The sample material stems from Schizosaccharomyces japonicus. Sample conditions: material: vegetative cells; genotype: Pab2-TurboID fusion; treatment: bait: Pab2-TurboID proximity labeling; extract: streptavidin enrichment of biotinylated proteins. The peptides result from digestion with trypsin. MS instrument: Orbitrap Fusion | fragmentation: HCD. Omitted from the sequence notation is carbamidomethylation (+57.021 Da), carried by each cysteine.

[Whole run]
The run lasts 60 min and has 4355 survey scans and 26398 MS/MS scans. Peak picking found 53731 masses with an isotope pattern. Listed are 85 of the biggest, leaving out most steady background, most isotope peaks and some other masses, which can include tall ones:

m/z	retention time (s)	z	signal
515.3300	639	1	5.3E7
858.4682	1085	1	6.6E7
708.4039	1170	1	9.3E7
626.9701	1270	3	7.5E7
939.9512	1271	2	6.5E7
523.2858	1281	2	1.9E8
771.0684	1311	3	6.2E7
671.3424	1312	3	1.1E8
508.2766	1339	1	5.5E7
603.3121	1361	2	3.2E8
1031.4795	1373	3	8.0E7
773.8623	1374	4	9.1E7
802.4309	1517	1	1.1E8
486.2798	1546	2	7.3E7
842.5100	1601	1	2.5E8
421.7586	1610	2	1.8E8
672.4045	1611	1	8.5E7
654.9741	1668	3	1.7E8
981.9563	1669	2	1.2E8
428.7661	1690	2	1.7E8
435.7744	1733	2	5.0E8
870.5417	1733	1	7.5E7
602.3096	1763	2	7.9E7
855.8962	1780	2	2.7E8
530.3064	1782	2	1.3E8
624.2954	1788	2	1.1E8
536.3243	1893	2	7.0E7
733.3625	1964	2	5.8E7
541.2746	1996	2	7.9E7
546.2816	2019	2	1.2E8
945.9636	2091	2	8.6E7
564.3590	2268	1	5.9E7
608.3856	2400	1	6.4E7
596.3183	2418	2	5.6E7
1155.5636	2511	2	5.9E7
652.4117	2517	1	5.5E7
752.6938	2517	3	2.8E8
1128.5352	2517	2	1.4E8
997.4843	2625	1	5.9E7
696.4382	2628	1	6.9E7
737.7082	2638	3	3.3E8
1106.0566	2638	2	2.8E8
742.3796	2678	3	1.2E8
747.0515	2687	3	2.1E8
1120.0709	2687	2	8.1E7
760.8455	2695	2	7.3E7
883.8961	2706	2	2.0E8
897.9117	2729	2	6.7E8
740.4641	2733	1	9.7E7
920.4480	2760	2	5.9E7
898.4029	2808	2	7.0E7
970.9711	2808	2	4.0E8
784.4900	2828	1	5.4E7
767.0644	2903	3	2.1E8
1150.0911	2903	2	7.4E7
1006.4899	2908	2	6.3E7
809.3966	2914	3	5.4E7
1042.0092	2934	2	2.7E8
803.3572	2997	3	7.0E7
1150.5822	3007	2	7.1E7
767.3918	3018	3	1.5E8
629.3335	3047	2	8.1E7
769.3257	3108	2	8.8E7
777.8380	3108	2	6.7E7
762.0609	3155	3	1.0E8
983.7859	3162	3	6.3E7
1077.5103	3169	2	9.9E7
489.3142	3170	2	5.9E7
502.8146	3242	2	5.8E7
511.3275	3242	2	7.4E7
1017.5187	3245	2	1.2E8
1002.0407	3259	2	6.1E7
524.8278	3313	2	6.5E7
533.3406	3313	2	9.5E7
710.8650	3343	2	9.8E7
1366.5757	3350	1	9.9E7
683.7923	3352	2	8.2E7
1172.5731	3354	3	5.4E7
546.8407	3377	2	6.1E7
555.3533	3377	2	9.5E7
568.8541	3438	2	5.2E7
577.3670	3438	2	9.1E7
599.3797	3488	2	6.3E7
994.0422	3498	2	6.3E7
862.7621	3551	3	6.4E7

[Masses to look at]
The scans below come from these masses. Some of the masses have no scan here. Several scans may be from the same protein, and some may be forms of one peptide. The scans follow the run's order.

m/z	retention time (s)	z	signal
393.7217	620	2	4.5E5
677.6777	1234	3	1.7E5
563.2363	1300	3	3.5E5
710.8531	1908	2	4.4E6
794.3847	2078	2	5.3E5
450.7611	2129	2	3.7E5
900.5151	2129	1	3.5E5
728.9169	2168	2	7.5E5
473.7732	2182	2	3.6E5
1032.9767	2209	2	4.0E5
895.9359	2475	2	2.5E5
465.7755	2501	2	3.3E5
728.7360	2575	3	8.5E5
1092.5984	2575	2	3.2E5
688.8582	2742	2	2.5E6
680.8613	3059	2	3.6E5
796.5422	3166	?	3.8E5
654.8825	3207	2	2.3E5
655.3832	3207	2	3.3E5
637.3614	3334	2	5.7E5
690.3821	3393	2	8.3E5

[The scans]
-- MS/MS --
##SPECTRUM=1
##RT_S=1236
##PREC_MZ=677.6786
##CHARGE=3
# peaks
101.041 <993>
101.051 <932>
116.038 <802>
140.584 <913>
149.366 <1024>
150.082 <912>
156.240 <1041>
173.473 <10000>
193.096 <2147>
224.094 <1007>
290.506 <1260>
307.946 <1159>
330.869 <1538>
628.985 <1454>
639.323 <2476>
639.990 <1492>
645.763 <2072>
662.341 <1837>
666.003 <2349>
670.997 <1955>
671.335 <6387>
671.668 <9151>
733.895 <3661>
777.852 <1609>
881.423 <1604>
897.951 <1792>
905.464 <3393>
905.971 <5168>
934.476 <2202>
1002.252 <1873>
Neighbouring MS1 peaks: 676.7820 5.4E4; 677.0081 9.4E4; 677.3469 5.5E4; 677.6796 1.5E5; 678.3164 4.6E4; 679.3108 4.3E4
Likeliest peptide: no peptide assigned

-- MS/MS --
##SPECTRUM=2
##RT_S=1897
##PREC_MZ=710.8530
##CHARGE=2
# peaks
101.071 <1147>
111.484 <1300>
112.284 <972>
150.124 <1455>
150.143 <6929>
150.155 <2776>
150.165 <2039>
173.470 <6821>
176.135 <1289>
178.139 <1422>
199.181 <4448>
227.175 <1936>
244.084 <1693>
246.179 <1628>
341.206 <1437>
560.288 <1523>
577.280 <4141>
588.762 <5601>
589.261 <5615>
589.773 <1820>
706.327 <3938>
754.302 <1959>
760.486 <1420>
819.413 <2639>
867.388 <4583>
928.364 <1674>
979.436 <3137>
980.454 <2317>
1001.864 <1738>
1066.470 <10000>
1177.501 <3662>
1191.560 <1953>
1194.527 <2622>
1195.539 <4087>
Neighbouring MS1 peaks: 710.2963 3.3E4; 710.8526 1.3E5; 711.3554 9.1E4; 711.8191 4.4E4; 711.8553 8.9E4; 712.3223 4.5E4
Likeliest peptide: LLQSCLETDDVK, probability 99%
Source protein: Ribonucleoprotein complex (utp502, B6K2N2)
Fragment matches: [(246.179, "y2"), (577.280, "y5"), (706.327, "y6"), (819.413, "y7"), (979.436, "y8"), (1066.470, "y9"), (1194.527, "y10"), (227.175, "b2"), (1177.501, "y10-17"), (588.762, "y10-18(2+)"), (199.181, "a2"), (101.071, "imm(Q)"), (589.261, "y10-18(2+) 13C")]

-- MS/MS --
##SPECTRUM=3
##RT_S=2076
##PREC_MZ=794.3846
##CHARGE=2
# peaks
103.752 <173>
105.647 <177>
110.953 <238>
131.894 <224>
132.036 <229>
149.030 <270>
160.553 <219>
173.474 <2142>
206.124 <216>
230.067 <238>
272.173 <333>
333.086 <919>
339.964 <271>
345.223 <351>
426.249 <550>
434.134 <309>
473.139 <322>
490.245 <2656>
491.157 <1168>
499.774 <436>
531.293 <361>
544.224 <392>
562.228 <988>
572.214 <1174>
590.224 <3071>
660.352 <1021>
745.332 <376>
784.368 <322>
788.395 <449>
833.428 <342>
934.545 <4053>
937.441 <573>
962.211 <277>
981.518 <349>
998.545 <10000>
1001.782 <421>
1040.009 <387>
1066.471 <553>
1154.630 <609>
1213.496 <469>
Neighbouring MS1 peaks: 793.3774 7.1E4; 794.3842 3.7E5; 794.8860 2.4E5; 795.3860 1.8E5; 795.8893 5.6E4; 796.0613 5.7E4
Likeliest peptide: CGDTGVPLQGIPAM[Oxidation]R, probability 99%
Source protein: 60S ribosomal protein L34 (rpl34a, B6JZ30)
Fragment matches: [(490.245, "y4"), (660.352, "y6"), (998.545, "y9"), (499.774, "y9(2+)"), (1154.630, "y11"), (333.086, "b3"), (434.134, "b4"), (491.157, "b5"), (590.224, "b6"), (426.249, "y4-64"), (934.545, "y9-64"), (981.518, "y9-17"), (473.139, "b5-18"), (572.214, "b6-18"), (562.228, "a6")]

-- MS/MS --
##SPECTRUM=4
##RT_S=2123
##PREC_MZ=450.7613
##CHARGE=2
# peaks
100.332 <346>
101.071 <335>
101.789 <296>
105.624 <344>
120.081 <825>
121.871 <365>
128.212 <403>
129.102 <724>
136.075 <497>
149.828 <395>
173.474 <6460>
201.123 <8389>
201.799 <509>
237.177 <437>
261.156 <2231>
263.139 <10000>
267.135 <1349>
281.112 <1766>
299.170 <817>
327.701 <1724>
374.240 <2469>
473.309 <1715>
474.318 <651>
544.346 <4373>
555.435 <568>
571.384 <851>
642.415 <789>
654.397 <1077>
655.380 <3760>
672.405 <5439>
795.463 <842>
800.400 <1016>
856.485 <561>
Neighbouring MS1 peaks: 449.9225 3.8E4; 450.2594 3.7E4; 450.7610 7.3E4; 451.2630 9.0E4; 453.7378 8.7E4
Likeliest peptide: DIQAVLGGK, probability 99%
Source protein: Phospho-2-dehydro-3-deoxyheptonate aldolase (aro3, B6JV24)
Fragment matches: [(261.156, "y3"), (374.240, "y4"), (473.309, "y5"), (544.346, "y6"), (672.405, "y7"), (129.102, "y1-18"), (655.380, "y7-17"), (201.123, "a2"), (299.170, "int QAV"), (101.071, "imm(Q)")]

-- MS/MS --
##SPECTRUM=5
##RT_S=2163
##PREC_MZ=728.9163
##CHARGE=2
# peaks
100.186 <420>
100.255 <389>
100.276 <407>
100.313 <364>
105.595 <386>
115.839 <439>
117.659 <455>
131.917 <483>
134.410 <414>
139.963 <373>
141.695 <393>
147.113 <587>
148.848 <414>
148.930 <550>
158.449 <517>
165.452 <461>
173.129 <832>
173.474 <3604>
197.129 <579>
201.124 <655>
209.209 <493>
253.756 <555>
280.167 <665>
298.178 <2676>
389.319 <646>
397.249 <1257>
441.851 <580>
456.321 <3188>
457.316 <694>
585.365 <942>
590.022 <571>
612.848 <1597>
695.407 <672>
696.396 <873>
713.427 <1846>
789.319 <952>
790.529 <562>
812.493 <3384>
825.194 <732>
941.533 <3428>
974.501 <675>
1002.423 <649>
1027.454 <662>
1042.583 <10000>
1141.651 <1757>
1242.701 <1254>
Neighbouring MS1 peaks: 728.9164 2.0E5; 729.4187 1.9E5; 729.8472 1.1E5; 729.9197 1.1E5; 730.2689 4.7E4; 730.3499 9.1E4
Likeliest peptide: LTTVTEVQEPLVK, probability 99%
Source protein: Ribonucleoprotein complex (utp502, B6K2N2)
Fragment matches: [(147.113, "y1"), (456.321, "y4"), (585.365, "y5"), (713.427, "y6"), (812.493, "y7"), (941.533, "y8"), (1042.583, "y9"), (1141.651, "y10"), (1242.701, "y11"), (695.407, "y6-18"), (696.396, "y6-17"), (612.848, "y11-18(2+)"), (197.129, "b2-18"), (298.178, "b3-18"), (397.249, "b4-18"), (173.129, "int TV-28"), (201.124, "int TV")]

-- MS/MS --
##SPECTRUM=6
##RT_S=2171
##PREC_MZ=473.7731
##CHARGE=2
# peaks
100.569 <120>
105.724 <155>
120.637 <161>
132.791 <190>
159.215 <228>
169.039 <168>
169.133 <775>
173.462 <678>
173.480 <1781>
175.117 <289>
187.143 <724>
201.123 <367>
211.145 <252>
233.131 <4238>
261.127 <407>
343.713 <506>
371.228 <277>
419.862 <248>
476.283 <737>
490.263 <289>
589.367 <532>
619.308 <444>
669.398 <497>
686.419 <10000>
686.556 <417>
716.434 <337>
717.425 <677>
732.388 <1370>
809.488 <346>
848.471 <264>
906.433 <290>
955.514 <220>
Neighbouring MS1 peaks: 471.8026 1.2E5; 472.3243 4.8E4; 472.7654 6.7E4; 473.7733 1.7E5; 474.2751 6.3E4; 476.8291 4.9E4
Likeliest peptide: M[Oxidation]IPLLSTR, probability 98%
Source protein: Ribonucleoprotein complex (utp502, B6K2N2)
Fragment matches: [(175.117, "y1"), (476.283, "y4"), (589.367, "y5"), (686.419, "y6"), (343.713, "y6(2+)"), (261.127, "b2"), (669.398, "y6-17"), (233.131, "a2"), (201.123, "int LS"), (211.145, "int IP")]

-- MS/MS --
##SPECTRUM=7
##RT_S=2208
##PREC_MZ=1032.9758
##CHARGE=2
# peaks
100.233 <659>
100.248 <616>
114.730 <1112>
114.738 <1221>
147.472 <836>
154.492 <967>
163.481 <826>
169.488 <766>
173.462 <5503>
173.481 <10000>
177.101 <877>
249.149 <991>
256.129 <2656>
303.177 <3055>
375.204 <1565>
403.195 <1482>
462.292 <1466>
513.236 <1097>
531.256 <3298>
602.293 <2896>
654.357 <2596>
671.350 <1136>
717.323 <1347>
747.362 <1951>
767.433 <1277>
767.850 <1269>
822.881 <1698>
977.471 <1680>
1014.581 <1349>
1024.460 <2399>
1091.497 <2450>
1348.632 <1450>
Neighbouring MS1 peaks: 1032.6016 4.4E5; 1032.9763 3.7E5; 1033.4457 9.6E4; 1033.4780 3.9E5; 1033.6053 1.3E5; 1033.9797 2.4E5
Likeliest peptide: SPAFQAN[Deamidated]GSINTESIEDQR, probability 90%
Source protein: Phospho-2-dehydro-3-deoxyheptonate aldolase (aro3, B6JV24)
Fragment matches: [(303.177, "y2"), (747.362, "y6"), (1091.497, "y9"), (1348.632, "y12"), (767.850, "y14(2+)"), (256.129, "b3"), (403.195, "b4"), (531.256, "b5"), (602.293, "b6"), (717.323, "b7"), (822.881, "y15-18(2+)"), (375.204, "a4"), (1024.460, "precursor-17(2+)")]

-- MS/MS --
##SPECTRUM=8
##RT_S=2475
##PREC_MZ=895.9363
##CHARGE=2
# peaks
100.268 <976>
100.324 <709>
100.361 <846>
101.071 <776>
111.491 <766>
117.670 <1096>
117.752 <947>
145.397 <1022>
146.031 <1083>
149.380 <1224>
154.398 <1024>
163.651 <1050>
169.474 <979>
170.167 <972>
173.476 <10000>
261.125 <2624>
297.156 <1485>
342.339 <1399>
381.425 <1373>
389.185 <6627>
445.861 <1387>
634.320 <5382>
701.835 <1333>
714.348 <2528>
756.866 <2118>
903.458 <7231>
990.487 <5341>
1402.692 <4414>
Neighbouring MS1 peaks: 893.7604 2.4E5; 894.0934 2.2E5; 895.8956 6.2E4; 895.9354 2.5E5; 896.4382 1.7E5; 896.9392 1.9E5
Likeliest peptide: M[Oxidation]LQPSDISPATPFGDAK, probability 90%
Source protein: Threonine aldolase (gly1, B6K2I0)
Fragment matches: [(634.320, "y6"), (903.458, "y9"), (990.487, "y10"), (1402.692, "y14"), (701.835, "y14(2+)"), (261.125, "b2"), (389.185, "b3"), (756.866, "y15-18(2+)"), (101.071, "imm(Q)")]

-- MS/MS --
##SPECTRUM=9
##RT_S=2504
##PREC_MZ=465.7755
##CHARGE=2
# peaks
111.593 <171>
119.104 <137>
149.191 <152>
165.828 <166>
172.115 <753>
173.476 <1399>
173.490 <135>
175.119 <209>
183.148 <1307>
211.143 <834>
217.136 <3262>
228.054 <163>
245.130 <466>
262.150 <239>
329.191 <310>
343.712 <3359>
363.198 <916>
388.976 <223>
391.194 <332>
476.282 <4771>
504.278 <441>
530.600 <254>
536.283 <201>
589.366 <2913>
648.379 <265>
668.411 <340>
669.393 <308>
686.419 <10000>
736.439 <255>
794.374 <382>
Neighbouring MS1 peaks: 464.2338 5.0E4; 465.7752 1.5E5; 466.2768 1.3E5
Relative to scan 6, the neutral mass is about 16.00 Da lighter. The peaks in common include scan 6's y1, y4, y5, y6 and y6(2+). Moved by the same mass: that scan's b2 to 245.130.
Likeliest peptide: MIPLLSTR, probability 99%
Source protein: Ribonucleoprotein complex (utp502, B6K2N2)
Fragment matches: [(175.119, "y1"), (363.198, "y3"), (476.282, "y4"), (589.366, "y5"), (686.419, "y6"), (343.712, "y6(2+)"), (245.130, "b2"), (668.411, "y6-18"), (669.393, "y6-17"), (217.136, "a2"), (183.148, "int IP-28"), (211.143, "int IP")]

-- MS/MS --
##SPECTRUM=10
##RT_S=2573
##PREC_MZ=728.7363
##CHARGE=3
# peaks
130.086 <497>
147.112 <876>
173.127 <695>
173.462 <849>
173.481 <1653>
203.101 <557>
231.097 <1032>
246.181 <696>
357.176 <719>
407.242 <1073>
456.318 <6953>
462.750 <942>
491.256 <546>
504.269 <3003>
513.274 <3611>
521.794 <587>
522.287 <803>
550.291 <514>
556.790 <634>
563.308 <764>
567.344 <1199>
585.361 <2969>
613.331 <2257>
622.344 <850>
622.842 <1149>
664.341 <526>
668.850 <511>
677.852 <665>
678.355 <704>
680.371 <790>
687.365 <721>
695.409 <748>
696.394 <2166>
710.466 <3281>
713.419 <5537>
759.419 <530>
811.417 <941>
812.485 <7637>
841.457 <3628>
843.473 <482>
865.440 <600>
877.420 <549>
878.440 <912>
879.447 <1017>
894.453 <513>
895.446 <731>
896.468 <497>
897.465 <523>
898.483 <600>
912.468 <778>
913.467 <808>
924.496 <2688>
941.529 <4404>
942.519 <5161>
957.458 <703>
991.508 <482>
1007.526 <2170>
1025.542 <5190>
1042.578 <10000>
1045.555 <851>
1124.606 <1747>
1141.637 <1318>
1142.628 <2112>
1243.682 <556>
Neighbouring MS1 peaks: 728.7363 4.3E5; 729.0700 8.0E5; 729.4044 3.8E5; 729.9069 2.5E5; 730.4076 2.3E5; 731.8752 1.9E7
Compared with scan 5, this peptide measures about 727.37 Da heavier. Shared peaks include scan 5's y1, y4, y5, y6, y7, y8, y9 and y10.
Likeliest peptide: IVTHGGYLTTVTEVQEPLVK, probability 99%
Source protein: Ribonucleoprotein complex (utp502, B6K2N2)
Fragment matches: [(147.112, "y1"), (246.181, "y2"), (456.318, "y4"), (585.361, "y5"), (713.419, "y6"), (812.485, "y7"), (941.529, "y8"), (1042.578, "y9"), (521.794, "y9(2+)"), (1141.637, "y10"), (841.457, "b8"), (942.519, "b9"), (522.287, "b10(2+)"), (1142.628, "b11"), (1243.682, "b12"), (622.344, "b12(2+)"), (913.467, "b17(2+)"), (130.086, "y1-17"), (567.344, "y5-18"), (695.409, "y6-18"), (696.394, "y6-17"), (924.496, "b9-18"), (462.750, "b9-18(2+)"), (1025.542, "b10-18"), (513.274, "b10-18(2+)"), (1124.606, "b11-18"), (613.331, "b12-18(2+)"), (677.852, "b13-18(2+)"), (203.101, "int TT"), (231.097, "int TE"), (357.176, "int EVQ"), (622.842, "b12(2+) 13C"), (678.355, "b13-18(2+) 13C")]

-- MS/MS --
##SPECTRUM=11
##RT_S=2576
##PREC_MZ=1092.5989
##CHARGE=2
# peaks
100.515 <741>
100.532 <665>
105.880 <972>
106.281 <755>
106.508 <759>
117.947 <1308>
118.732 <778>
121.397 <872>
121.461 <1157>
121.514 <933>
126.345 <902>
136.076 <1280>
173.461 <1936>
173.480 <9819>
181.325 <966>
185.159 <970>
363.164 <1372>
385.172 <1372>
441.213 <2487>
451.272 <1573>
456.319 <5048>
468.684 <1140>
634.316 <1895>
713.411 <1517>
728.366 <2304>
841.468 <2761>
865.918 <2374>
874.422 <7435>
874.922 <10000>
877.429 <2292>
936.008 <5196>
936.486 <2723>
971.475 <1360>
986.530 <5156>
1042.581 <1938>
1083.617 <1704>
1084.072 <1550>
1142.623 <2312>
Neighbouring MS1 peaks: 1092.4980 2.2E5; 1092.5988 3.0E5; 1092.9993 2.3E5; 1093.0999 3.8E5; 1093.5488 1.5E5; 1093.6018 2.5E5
Same neutral mass as scan 10, in a different charge state and at about the same time. Recurring here: that scan's b8, b11, y4, y6 and y9.
Likeliest peptide: IVTHGGYLTTVTEVQEPLVK, probability 90%
Source protein: Ribonucleoprotein complex (utp502, B6K2N2)
Fragment matches: [(456.319, "y4"), (713.411, "y6"), (1042.581, "y9"), (936.008, "y17(2+)"), (986.530, "y18(2+)"), (451.272, "b4"), (728.366, "b7"), (841.468, "b8"), (1142.623, "b11"), (1084.072, "precursor-17(2+)"), (136.076, "imm(Y)")]

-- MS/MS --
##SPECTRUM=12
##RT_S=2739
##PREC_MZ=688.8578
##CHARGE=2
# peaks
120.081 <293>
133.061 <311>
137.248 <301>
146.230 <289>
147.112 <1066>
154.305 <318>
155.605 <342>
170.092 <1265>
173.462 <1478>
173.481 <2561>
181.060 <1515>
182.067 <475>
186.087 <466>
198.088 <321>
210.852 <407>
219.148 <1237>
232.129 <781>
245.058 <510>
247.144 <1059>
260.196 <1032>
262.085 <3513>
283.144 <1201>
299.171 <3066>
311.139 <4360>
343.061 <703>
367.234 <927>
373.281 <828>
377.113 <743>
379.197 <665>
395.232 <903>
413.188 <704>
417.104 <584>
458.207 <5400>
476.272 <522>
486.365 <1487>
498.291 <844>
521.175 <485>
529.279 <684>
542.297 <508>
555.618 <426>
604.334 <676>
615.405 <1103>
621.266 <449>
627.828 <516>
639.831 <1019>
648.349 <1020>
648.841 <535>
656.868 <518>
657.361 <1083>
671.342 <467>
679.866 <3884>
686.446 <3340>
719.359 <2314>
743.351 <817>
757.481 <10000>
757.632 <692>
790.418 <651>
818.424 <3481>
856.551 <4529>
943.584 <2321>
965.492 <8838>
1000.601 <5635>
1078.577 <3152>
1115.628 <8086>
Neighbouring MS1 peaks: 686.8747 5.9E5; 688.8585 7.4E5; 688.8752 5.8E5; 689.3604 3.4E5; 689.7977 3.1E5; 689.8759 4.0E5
Likeliest peptide: NM[Oxidation]DGSVAAELLLK, probability 99%
Source protein: Ribonucleoprotein complex (utp502, B6K2N2)
Fragment matches: [(147.112, "y1"), (260.196, "y2"), (373.281, "y3"), (486.365, "y4"), (615.405, "y5"), (686.446, "y6"), (757.481, "y7"), (856.551, "y8"), (943.584, "y9"), (1000.601, "y10"), (1115.628, "y11"), (262.085, "b2"), (377.113, "b3"), (198.088, "b2-64"), (245.058, "b2-17"), (417.104, "b4-17")]
Probably mixed in: QGLIFVDQDITK (2+, m/z 688.87): b2 186.087, b3 299.171, y4 476.272, y5 604.334, y6 719.359, y7 818.424, y8 965.492, y9 1078.577

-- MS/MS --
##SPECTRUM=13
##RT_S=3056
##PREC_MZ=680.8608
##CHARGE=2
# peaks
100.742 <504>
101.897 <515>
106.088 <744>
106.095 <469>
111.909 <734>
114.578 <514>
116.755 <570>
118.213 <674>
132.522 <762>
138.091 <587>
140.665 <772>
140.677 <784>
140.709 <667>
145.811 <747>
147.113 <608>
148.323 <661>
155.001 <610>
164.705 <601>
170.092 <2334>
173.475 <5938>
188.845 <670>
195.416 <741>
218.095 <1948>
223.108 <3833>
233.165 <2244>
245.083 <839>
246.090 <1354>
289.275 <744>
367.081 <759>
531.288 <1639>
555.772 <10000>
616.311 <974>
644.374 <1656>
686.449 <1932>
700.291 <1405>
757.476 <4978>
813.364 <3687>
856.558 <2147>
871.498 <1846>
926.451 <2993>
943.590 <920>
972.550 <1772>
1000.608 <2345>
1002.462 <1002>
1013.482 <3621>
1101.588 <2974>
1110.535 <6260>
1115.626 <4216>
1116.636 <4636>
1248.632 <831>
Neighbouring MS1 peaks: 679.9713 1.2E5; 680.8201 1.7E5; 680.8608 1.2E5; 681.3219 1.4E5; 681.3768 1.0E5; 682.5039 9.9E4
Compared with scan 12, this peptide measures about 15.99 Da lighter. The peaks in common include scan 12's y1, y6, y7, y8, y9, y10 and y11. Shifted by that mass: that scan's b2 to 246.090.
Likeliest peptide: NMDGSVAAELLLK, probability 99%
Source protein: Ribonucleoprotein complex (utp502, B6K2N2)
Fragment matches: [(147.113, "y1"), (686.449, "y6"), (757.476, "y7"), (856.558, "y8"), (943.590, "y9"), (1000.608, "y10"), (1115.626, "y11"), (246.090, "b2"), (218.095, "a2"), (1116.636, "y11 13C")]

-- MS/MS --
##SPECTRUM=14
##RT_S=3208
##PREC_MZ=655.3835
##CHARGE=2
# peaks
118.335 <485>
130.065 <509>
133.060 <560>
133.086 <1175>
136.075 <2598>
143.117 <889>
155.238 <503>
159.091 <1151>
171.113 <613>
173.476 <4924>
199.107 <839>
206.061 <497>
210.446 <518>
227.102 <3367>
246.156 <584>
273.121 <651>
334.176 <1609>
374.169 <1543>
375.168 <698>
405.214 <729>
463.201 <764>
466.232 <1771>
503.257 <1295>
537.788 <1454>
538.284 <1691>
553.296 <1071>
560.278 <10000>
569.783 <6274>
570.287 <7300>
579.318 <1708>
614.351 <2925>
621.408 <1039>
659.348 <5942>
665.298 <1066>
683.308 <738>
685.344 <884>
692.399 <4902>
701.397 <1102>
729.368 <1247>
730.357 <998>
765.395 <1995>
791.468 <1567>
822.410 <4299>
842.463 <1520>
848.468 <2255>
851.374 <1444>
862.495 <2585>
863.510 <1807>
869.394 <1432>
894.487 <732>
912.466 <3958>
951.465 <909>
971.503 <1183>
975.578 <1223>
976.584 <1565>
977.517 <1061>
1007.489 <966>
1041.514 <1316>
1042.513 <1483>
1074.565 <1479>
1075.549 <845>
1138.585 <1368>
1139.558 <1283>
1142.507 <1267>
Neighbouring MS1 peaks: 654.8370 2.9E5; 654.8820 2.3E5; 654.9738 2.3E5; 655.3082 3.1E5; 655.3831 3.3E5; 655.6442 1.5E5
Likeliest peptide: LGYLAVPTFISK picked at isotope +1, probability 75%
Source protein: CDP-diacylglycerol--inositol 3-phosphatidyltransferase (pis1, B6JX71), if the peptide is right
Fragment matches: [(692.399, "y6"), (791.468, "y7"), (862.495, "y8"), (975.578, "y9"), (171.113, "b2"), (334.176, "b3"), (143.117, "a2"), (136.075, "imm(Y)"), (976.584, "y9 13C")]

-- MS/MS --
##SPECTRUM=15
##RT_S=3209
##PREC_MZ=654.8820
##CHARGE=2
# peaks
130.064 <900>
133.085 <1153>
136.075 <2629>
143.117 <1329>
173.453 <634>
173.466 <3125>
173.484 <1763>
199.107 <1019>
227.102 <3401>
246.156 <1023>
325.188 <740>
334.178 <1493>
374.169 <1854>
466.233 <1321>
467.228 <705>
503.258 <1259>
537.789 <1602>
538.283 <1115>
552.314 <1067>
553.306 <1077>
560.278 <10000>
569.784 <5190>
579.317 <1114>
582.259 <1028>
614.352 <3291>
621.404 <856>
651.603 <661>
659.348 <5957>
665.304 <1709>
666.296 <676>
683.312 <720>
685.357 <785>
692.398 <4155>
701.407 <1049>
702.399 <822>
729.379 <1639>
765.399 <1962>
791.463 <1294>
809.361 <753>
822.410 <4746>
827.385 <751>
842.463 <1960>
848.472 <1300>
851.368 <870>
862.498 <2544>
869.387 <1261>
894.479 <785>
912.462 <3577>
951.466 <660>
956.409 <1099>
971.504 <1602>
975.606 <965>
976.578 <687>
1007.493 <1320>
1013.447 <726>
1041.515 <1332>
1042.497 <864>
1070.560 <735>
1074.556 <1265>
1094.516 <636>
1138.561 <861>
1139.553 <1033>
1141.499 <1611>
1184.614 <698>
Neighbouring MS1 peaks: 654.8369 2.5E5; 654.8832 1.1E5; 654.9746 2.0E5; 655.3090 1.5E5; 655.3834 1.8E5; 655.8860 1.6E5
Likeliest peptide: LGYLAVPTFISK, probability 65%
Source protein: CDP-diacylglycerol--inositol 3-phosphatidyltransferase (pis1, B6JX71), if the peptide is right
Fragment matches: [(692.398, "y6"), (791.463, "y7"), (862.498, "y8"), (975.606, "y9"), (334.178, "b3"), (143.117, "a2"), (136.075, "imm(Y)")]

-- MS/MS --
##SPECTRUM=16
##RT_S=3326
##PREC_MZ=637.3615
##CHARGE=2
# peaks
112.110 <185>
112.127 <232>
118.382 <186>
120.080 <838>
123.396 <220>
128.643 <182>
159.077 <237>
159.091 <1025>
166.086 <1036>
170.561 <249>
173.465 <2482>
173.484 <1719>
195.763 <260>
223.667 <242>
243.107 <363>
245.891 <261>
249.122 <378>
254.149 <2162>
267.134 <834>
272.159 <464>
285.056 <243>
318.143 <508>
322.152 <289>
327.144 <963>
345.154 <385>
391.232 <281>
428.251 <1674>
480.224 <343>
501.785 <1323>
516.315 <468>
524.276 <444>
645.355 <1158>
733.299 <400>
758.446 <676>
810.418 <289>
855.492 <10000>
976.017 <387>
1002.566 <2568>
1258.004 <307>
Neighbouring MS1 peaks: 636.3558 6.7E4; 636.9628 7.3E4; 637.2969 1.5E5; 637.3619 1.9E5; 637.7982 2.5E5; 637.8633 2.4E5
Likeliest peptide: GTIFPIEEIVR, probability 99%
Source protein: Threonine aldolase (gly1, B6K2I0)
Fragment matches: [(516.315, "y4"), (645.355, "y5"), (758.446, "y6"), (855.492, "y7"), (428.251, "y7(2+)"), (1002.566, "y8"), (501.785, "y8(2+)"), (159.077, "b2"), (272.159, "b3"), (254.149, "b3-18"), (120.080, "imm(F)")]

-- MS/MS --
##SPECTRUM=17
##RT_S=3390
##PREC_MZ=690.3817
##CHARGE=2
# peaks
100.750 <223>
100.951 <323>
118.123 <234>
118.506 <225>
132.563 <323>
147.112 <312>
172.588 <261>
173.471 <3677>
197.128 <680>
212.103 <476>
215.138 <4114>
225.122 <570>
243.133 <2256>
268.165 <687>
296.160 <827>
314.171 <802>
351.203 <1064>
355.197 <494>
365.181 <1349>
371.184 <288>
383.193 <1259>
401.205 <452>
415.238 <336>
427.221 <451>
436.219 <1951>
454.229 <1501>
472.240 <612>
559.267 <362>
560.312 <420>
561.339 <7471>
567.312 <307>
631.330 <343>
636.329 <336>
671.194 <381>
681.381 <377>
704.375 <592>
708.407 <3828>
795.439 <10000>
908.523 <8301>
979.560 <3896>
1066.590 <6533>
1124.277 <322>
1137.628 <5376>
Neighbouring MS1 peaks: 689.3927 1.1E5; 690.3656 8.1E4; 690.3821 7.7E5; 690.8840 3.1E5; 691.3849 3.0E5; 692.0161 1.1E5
Likeliest peptide: ELASALSFPIGFK, probability 99%
Source protein: Phospho-2-dehydro-3-deoxyheptonate aldolase (aro3, B6JV24)
Fragment matches: [(147.112, "y1"), (351.203, "y3"), (561.339, "y5"), (708.407, "y6"), (795.439, "y7"), (908.523, "y8"), (979.560, "y9"), (1066.590, "y10"), (1137.628, "y11"), (243.133, "b2"), (314.171, "b3"), (401.205, "b4"), (472.240, "b5"), (560.312, "y11-18(2+)"), (225.122, "b2-18"), (296.160, "b3-18"), (383.193, "b4-18"), (454.229, "b5-18"), (567.312, "b6-18"), (215.138, "a2"), (681.381, "precursor-18(2+)"), (268.165, "int PIG")]

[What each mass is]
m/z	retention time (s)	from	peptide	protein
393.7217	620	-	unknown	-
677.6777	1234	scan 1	unknown	-
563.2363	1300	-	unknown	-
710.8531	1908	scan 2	LLQSCLETDDVK	utp502
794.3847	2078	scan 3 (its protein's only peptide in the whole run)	CGDTGVPLQGIPAM[Oxidation]R	rpl34a (rests on one peptide)
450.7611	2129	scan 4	DIQAVLGGK	aro3
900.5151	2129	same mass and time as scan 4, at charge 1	DIQAVLGGK	aro3
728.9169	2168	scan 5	LTTVTEVQEPLVK	utp502
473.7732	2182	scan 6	M[Oxidation]IPLLSTR	utp502
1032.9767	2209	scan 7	SPAFQAN[Deamidated]GSINTESIEDQR	aro3
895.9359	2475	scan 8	M[Oxidation]LQPSDISPATPFGDAK	gly1
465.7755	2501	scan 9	MIPLLSTR	utp502
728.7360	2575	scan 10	IVTHGGYLTTVTEVQEPLVK	utp502
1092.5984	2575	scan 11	IVTHGGYLTTVTEVQEPLVK	utp502
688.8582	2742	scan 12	NM[Oxidation]DGSVAAELLLK	utp502
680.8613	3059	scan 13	NMDGSVAAELLLK	utp502
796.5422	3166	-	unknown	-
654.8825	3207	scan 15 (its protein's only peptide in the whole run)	LGYLAVPTFISK (uncertain)	pis1, if the peptide is right (rests on one peptide)
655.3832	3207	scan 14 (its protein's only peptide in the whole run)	LGYLAVPTFISK picked at isotope +1 (uncertain)	pis1, if the peptide is right (rests on one peptide)
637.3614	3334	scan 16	GTIFPIEEIVR	gly1
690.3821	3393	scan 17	ELASALSFPIGFK	aro3

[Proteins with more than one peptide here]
- Scans 2, 5, 6, 9, 10, 11, 12 and 13: 5 peptides of Ribonucleoprotein complex (utp502, B6K2N2). These scans cover residues 19-30, 38-58 and 71-90 of its 260 residues.
- Scans 4, 7 and 17: 3 peptides of Phospho-2-dehydro-3-deoxyheptonate aldolase (aro3, B6JV24). These scans cover residues 2-20, 53-61 and 185-197 of its 369 residues.
- Scans 8 and 16: 2 peptides of Threonine aldolase (gly1, B6K2I0). These scans cover residues 1-17 and 168-178 of its 374 residues.